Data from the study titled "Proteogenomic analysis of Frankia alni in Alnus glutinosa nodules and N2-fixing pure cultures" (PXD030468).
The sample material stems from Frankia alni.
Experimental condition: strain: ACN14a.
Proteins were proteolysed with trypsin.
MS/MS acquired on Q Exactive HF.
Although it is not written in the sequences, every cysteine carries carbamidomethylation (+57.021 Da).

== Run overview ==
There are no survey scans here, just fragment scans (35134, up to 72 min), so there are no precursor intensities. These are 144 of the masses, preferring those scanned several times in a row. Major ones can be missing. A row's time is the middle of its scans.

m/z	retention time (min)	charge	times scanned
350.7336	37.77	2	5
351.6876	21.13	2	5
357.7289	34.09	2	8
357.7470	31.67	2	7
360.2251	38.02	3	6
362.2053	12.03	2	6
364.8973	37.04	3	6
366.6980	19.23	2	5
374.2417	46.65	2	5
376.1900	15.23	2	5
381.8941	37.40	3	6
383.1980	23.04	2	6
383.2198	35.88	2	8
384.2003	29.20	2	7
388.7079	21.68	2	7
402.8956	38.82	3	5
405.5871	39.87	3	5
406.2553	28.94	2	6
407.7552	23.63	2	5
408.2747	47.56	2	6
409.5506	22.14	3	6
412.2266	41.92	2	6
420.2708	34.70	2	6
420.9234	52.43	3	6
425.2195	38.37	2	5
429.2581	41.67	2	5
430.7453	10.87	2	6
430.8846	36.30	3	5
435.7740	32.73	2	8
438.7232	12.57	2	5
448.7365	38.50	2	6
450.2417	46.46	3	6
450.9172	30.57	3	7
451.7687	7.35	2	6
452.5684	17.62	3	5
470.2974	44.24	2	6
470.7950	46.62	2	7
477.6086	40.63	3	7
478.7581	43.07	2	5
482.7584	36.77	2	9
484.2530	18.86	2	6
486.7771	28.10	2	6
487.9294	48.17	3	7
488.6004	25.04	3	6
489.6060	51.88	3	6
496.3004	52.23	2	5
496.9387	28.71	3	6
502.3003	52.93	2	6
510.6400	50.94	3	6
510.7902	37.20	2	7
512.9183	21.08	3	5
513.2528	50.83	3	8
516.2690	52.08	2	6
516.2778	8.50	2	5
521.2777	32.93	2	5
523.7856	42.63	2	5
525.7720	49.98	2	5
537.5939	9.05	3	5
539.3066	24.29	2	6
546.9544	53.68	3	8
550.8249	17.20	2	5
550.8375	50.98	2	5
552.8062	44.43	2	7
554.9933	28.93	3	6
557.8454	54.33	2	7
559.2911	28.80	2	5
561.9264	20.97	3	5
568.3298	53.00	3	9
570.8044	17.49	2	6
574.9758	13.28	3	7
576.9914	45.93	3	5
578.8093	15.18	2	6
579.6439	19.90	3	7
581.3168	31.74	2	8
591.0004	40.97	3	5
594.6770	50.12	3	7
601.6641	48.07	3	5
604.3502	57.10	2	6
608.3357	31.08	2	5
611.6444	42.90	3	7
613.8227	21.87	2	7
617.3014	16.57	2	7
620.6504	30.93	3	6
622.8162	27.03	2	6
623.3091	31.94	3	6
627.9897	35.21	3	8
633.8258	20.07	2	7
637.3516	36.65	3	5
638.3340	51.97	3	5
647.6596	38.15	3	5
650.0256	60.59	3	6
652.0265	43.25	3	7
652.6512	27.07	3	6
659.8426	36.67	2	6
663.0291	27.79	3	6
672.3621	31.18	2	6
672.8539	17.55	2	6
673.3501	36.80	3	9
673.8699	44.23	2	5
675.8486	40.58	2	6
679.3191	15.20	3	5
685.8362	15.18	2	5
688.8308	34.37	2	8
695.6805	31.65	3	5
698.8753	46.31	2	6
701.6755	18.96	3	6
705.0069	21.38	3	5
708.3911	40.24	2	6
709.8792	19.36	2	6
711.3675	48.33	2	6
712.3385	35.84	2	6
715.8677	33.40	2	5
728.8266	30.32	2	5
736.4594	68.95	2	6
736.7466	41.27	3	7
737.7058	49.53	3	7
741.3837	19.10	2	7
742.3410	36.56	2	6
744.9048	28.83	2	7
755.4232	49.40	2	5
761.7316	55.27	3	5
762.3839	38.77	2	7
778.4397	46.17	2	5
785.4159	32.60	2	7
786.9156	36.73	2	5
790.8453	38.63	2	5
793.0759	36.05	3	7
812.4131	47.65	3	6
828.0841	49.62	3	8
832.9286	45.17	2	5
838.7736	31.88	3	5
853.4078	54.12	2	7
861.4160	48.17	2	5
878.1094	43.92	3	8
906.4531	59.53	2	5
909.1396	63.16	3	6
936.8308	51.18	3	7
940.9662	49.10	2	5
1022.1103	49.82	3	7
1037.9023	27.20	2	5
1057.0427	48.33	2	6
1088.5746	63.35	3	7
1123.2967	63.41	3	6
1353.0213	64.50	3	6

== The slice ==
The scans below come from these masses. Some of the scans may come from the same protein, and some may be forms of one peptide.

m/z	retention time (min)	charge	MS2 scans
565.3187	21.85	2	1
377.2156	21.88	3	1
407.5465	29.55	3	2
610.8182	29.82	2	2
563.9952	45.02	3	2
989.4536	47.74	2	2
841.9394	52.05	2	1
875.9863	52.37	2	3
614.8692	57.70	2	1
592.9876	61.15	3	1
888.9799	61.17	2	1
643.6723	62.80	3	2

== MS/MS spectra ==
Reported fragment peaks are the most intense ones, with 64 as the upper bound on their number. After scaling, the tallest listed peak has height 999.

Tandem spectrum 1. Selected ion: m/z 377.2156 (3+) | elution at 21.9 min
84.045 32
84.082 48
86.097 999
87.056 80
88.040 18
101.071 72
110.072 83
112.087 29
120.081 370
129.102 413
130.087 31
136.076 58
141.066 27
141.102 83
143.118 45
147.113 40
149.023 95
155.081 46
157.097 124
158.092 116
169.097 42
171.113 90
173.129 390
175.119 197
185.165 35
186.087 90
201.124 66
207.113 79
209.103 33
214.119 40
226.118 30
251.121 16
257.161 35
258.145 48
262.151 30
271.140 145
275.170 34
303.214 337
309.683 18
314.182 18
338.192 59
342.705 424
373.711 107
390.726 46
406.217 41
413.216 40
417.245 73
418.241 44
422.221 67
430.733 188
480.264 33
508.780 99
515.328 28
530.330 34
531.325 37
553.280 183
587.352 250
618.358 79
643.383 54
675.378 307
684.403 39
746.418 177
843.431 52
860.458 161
Match: IGVNAGSLDKR, 99%
Fragment matches:
y1 175.119
y2 303.214
y3 418.241
y4 531.325
y5 618.358
y5++ 309.683
y6 675.378
y6++ 338.192
y7 746.418
y7++ 373.711
y8 860.458
y8++ 430.733
y9++ 480.264
y10++ 508.780
b2 171.113
y1-NH3 158.092
y4-H2O++ 257.161
y8-NH3 843.431
y8-NH3++ 422.221
a2 143.118
GV-CO internal 129.102
GV internal 157.097
SL-CO internal 173.129
NA internal 186.087
SL internal 201.124
VN internal 214.119
GSL internal 258.145
GVN internal 271.140
imm(K-NH3) 84.082
imm(L/I) 86.097
imm(N) 87.056
imm(D) 88.040
imm(R-NH3) 112.087

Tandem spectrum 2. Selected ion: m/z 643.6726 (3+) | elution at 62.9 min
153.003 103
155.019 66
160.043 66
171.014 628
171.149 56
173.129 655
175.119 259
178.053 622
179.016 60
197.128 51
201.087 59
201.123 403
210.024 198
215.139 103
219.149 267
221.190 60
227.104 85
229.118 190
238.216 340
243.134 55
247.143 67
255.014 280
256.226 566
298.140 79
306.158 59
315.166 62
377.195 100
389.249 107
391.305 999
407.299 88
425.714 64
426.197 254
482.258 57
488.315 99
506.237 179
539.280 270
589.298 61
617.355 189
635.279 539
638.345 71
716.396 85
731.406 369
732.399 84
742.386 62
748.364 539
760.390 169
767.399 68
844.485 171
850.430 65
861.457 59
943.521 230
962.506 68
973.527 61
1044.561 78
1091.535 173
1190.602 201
Match: TVPEAQIVETLIEEAMR, 99%
Fragment matches:
y1 175.119
y2 306.158
y3 377.195
y4 506.237
y5 635.279
y6 748.364
y9 1091.535
y10 1190.602
b2 201.123
a2 173.129
PEA internal 298.140
PEAQ internal 426.197
PEAQI internal 539.280
PEAQIV internal 638.345

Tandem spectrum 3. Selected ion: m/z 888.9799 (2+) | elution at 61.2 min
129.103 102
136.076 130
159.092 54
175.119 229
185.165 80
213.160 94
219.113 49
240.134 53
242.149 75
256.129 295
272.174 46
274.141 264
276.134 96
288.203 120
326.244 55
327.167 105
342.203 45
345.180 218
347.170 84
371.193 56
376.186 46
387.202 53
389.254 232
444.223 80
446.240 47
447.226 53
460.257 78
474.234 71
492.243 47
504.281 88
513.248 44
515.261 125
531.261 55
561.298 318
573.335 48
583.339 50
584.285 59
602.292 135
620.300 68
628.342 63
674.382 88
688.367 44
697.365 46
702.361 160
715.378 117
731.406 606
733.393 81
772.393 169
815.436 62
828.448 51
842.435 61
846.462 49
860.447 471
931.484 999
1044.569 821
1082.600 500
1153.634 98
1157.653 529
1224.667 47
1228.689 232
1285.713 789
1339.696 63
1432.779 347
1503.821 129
Match: SSVAFGALLAEGIGDTIR, 99%
Fragment matches:
y1 175.119
y2 288.203
y3 389.254
y4 504.281
y5 561.298
y6 674.382
y7 731.406
y8 860.447
y9 931.484
y10 1044.569
y11 1157.653
y12 1228.689
y13 1285.713
y14 1432.779
y15 1503.821
b3 274.141
b4 345.180
b5 492.243
b7 620.300
b8 733.393
y8-H2O 842.435
b3-H2O 256.129
b4-H2O 327.167
b5-H2O 474.234
b6-H2O 531.261
b7-H2O 602.292
b8-H2O 715.378
AF internal 219.113
GAL internal 242.149
AFG internal 276.134
AFGA internal 347.170
LAEG internal 371.193
Likely interfering peptide: VILLDAAPAVLPPFGER, 2+, precursor 889.52. Ions: b2 213.160, b3 326.244, y6 702.361, y7 815.436, y10 1082.600, y11 1153.634, y12 1224.667, y13 1339.696

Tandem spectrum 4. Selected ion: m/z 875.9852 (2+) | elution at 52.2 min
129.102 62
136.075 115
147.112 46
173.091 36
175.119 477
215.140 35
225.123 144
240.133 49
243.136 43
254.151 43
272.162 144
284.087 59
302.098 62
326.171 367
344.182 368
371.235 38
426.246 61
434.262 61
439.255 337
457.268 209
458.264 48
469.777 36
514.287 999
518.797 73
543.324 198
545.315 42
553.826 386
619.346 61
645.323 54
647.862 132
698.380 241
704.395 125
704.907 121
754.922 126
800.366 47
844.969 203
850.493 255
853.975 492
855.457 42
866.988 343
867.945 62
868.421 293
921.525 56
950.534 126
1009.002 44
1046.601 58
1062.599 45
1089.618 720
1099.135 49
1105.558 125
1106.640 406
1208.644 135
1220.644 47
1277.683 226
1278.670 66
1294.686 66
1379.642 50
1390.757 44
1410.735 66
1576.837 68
Match: (+42.01)-TVTLGMPAAPARPLGTR, 99%
Fragment matches:
y1 175.119
y5 543.324
y8++ 434.262
y9++ 469.777
y11 1106.640
y11++ 553.826
y12++ 619.346
y13++ 647.862
y14++ 704.395
y15++ 754.922
b2 243.136
b3 344.182
b4 457.268
b5 514.287
b6 645.323
b12 1208.644
b16 1576.837
y8-NH3 850.493
y9-NH3 921.525
y11-NH3 1089.618
y11-NH3++ 545.315
y12-NH3 1220.644
y13-NH3 1277.683
y14-NH3 1390.757
b2-H2O 225.123
b3-H2O 326.171
b4-H2O 439.255
a2 215.140
p-H2O++ 866.988
PAA internal 240.133
TLG-H2O internal 254.151
TLG internal 272.162

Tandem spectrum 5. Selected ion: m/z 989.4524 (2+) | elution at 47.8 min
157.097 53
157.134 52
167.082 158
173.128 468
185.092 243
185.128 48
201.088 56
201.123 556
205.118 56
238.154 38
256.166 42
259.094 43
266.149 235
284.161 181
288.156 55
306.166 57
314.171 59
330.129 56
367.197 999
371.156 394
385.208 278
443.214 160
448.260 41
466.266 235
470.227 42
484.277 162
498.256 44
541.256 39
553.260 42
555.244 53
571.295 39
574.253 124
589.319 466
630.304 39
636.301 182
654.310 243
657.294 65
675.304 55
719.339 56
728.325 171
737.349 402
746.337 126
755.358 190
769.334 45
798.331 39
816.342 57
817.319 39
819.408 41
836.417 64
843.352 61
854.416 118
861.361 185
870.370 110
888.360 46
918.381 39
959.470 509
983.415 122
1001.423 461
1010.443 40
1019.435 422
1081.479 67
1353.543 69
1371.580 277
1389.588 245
Match: LAEEMTADGTPSGEPSVTVS, 99%
Fragment matches:
y2 205.118
y3 306.166
y6 589.319
y10 959.470
b2 185.128
b3 314.171
b4 443.214
b5 574.253
b6 675.304
b7 746.337
b8 861.361
b9 918.381
b10 1019.435
b14 1389.588
y3-H2O 288.156
b6-H2O 657.294
b7-H2O 728.325
b8-H2O 843.352
b10-H2O 1001.423
b14-H2O 1371.580
a2 157.134
PSV-H2O internal 266.149
PSV internal 284.161
AEE internal 330.129
DGTP internal 371.156
PSVT internal 385.208
PSVTV internal 484.277
PSGEPS internal 555.244

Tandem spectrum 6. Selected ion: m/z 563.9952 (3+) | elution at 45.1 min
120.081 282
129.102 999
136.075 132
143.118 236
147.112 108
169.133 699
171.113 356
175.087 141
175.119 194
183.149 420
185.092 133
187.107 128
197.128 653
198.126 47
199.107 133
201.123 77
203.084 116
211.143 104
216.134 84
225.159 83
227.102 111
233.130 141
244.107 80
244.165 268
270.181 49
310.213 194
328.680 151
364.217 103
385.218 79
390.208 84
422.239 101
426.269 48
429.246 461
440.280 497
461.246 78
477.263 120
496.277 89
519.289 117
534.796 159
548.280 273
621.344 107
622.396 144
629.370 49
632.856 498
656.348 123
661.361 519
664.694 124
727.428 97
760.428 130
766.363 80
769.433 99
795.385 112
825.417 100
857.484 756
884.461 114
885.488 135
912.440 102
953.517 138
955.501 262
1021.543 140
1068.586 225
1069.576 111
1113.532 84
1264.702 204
Match: KSPIPVIADIHFQPK, 99%
Fragment matches:
y1 147.112
y2 244.165
y4 519.289
y5 656.348
y5++ 328.680
y6 769.433
y6++ 385.218
y7 884.461
y8 955.501
y9 1068.586
y9++ 534.796
y11 1264.702
y11++ 632.856
b2 216.134
b4 426.269
b6 622.396
y1-H2O 129.102
b2-H2O 198.126
b2-NH3 199.107
IPV internal 310.213
PVIAD internal 496.277
imm(F) 120.081

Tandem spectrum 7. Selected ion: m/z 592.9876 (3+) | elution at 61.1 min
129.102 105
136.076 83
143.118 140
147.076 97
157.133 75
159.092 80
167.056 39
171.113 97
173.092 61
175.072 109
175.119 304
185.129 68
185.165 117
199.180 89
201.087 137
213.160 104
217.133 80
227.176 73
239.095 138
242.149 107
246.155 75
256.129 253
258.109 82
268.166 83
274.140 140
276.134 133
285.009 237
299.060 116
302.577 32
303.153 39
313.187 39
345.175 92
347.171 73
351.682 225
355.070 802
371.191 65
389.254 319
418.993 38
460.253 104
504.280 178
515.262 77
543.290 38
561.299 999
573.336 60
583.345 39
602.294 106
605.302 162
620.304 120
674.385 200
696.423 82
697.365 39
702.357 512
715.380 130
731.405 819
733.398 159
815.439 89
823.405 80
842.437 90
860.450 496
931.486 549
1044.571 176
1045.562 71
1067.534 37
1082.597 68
The same neutral mass as scan 3, in a different charge state and at about the same time. Shared peaks include that scan's y3, y4, y5, y6, y7, y8, y9 and y10.
Match: SSVAFGALLAEGIGDTIR, 99%
Fragment matches:
y1 175.119
y3 389.254
y4 504.280
y5 561.299
y6 674.385
y7 731.405
y8 860.450
y9 931.486
y10 1044.571
b2 175.072
b3 274.140
b4 345.175
b7 620.304
b8 733.398
y5-H2O 543.290
y8-H2O 842.437
b3-H2O 256.129
b7-H2O 602.294
b8-H2O 715.380
a2 147.076
VA-CO internal 143.118
AL-CO internal 157.133
VA internal 171.113
AE-CO internal 173.092
AL internal 185.129
LL-CO internal 199.180
AE internal 201.087
LL internal 227.176
GAL internal 242.149
AEG internal 258.109
AFG internal 276.134
AFGA internal 347.171
LAEG internal 371.191

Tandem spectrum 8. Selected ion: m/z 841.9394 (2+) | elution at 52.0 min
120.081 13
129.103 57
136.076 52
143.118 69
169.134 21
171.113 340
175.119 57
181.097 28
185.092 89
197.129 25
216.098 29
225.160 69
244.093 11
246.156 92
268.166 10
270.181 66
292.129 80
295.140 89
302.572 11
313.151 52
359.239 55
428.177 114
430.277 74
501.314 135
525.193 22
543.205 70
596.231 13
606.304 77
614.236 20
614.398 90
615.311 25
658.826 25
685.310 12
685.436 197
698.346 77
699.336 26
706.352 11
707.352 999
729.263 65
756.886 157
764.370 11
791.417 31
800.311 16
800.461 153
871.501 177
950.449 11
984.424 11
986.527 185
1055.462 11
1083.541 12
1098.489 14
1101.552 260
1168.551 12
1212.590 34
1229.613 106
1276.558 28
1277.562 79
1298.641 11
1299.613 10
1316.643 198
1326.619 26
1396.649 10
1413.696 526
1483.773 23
Match: VAVPSQDDADALAAIAR, 99%
Fragment matches:
y1 175.119
y2 246.156
y3 359.239
y4 430.277
y5 501.314
y6 614.398
y7 685.436
y8 800.461
y9 871.501
y10 986.527
y11 1101.552
y12 1229.613
y12++ 615.311
y13 1316.643
y13++ 658.826
y14 1413.696
y14++ 707.352
y15++ 756.886
b2 171.113
b3 270.181
y11-H2O 1083.541
y12-NH3 1212.590
y12-H2O++ 606.304
y13-H2O 1298.641
y13-NH3 1299.613
y14-H2O++ 698.346
a2 143.118
VP-CO internal 169.134
PS internal 185.092
VP internal 197.129
SQ internal 216.098
QD internal 244.093
AVP internal 268.166
PSQ-H2O internal 295.140
PSQ internal 313.151
PSQD internal 428.177
PSQDD internal 543.205

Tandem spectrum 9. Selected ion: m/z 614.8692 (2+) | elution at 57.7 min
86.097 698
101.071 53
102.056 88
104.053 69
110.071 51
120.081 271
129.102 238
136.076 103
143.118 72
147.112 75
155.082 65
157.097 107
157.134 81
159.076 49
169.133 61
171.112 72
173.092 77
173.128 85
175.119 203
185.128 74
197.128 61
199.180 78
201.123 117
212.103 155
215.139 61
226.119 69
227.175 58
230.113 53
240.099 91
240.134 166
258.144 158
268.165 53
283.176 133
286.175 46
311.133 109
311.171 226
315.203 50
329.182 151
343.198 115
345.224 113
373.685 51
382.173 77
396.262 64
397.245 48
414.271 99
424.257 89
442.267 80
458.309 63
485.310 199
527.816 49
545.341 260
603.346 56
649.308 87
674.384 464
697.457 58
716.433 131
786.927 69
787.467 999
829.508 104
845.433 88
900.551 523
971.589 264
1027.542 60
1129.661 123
Match: VGTAILESLGLR, 99%
Fragment matches:
y1 175.119
y3 345.224
y4 458.309
y5 545.341
y6 674.384
y7 787.467
y8 900.551
y9 971.589
y11 1129.661
b2 157.097
b3 258.144
b4 329.182
b5 442.267
y10-H2O++ 527.816
b3-H2O 240.134
b4-H2O 311.171
b5-H2O 424.257
a2 129.102
a5 414.271
LG-CO internal 143.118
TA-H2O internal 155.082
AI-CO internal 157.134
GT internal 159.076
LG internal 171.112
TA internal 173.092
SL-CO internal 173.128
AI internal 185.128
IL-CO internal 199.180
SL internal 201.123
GTA-H2O internal 212.103
IL internal 227.175
GTA internal 230.113
TAI-H2O internal 268.165
TAI internal 286.175
GTAI internal 343.198
imm(L/I) 86.097
imm(E) 102.056

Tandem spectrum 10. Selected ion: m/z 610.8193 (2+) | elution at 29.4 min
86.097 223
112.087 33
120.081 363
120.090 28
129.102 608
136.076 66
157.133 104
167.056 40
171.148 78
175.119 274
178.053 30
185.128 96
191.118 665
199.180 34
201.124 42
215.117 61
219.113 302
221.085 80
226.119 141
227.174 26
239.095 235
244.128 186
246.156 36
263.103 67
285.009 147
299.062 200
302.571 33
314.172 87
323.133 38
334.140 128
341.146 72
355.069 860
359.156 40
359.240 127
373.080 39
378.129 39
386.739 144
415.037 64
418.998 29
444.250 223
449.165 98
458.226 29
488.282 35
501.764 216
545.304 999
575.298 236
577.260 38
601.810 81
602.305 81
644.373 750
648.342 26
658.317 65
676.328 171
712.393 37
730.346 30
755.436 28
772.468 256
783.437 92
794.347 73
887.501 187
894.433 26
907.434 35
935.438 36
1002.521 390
Match: AFDDKVGEIAR, 99%
Fragment matches:
y1 175.119
y2 246.156
y3 359.240
y4 488.282
y5 545.304
y6 644.373
y7 772.468
y7++ 386.739
y8 887.501
y8++ 444.250
y9 1002.521
y9++ 501.764
y10++ 575.298
b2 219.113
b3 334.140
b4 449.165
b5 577.260
b6 676.328
y7-NH3 755.436
b6-H2O 658.317
a2 191.118
p-H2O++ 601.810
p-NH3++ 602.305
IA-CO internal 157.133
IA internal 185.128
DK internal 244.128
FD internal 263.103
EIA internal 314.172
DDK internal 359.156
FDD internal 378.129
DDKV internal 458.226
imm(L/I) 86.097
imm(R-NH3) 112.087
imm(F) 120.081

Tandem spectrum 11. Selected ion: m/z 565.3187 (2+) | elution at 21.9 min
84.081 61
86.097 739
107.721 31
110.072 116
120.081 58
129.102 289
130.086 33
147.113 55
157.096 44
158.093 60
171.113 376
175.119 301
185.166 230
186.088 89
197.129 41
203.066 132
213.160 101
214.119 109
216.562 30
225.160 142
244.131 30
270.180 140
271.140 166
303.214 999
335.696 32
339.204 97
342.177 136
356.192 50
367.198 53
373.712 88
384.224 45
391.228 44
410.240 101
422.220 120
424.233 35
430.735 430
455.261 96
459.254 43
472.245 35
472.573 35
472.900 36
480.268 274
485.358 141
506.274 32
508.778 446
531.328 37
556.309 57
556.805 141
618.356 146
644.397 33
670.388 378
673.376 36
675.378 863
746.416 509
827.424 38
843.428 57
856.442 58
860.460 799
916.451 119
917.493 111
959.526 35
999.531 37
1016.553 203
The same neutral mass as scan 1, in a different charge state and at about the same time. Recurring here: scan 1's y5, y6, y7, y7++, y8, y8++, y9++ and y10++.
Match: IGVNAGSLDKR, 99%
Fragment matches:
y1 175.119
y2 303.214
y4 531.328
y5 618.356
y6 675.378
y7 746.416
y7++ 373.712
y8 860.460
y8++ 430.735
y9 959.526
y9++ 480.268
y10 1016.553
y10++ 508.778
b2 171.113
b3 270.180
b4 384.224
b5 455.261
b9 827.424
y1-NH3 158.093
y8-NH3 843.428
y8-NH3++ 422.220
y10-NH3 999.531
b4-NH3 367.198
p-NH3++ 556.805
GV-CO internal 129.102
GV internal 157.096
NA internal 186.088
VN internal 214.119
DK internal 244.131
GVN internal 271.140
GVNA internal 342.177
imm(K-NH3) 84.081
imm(L/I) 86.097

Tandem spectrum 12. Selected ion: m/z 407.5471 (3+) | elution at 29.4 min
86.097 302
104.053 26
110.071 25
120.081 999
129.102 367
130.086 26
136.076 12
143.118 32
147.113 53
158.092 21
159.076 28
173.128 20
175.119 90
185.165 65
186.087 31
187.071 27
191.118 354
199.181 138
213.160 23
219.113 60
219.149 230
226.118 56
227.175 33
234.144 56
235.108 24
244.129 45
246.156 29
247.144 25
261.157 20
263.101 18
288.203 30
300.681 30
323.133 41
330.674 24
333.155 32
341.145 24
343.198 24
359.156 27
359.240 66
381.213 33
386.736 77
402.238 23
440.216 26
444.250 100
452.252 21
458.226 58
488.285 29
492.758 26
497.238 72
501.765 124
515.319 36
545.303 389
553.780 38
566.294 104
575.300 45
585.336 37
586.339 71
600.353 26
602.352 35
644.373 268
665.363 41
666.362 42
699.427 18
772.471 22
Same neutral mass as scan 10, at another charge and at about the same time. Recurring here: that scan's y4, y5, y6, y7, y7++, y8++, y9++ and y10++.
Match: AFDDKVGEIAR, 99%
Fragment matches:
y1 175.119
y2 246.156
y3 359.240
y4 488.285
y5 545.303
y6 644.373
y7 772.471
y7++ 386.736
y8++ 444.250
y9++ 501.765
y10++ 575.300
b2 219.113
y1-NH3 158.092
y9-H2O++ 492.758
y10-H2O++ 566.294
a2 191.118
GE-CO internal 159.076
GE internal 187.071
FD-CO internal 235.108
DK internal 244.129
FD internal 263.101
DKV internal 343.198
DDK internal 359.156
DDKV internal 458.226
imm(L/I) 86.097
imm(F) 120.081

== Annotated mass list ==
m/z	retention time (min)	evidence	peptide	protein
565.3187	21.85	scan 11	IGVNAGSLDKR	ispG
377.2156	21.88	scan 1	IGVNAGSLDKR	ispG
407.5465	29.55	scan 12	AFDDKVGEIAR	ispG
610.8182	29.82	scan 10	AFDDKVGEIAR	ispG
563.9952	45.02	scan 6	KSPIPVIADIHFQPK	ispG
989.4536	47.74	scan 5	LAEEMTADGTPSGEPSVTVS	ispG
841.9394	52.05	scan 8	VAVPSQDDADALAAIAR	ispG
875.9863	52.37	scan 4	(+42.01)-TVTLGMPAAPARPLGTR	ispG
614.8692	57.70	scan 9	VGTAILESLGLR	ispG
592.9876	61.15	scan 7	SSVAFGALLAEGIGDTIR	ispG
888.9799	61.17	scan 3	SSVAFGALLAEGIGDTIR	ispG
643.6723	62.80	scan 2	TVPEAQIVETLIEEAMR	ispG

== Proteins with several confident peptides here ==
- Scans 1, 2, 3, 4, 5, 6, 7, 8, 9, 10, 11 and 12: 9 peptides of 4-hydroxy-3-methylbut-2-en-1-yl diphosphate synthase (flavodoxin) (ispG, Q0RDR2). These scans cover residues 2-18, 70-101, 123-133, 144-154, 230-247, 260-271 and 348-384 of its 384 residues.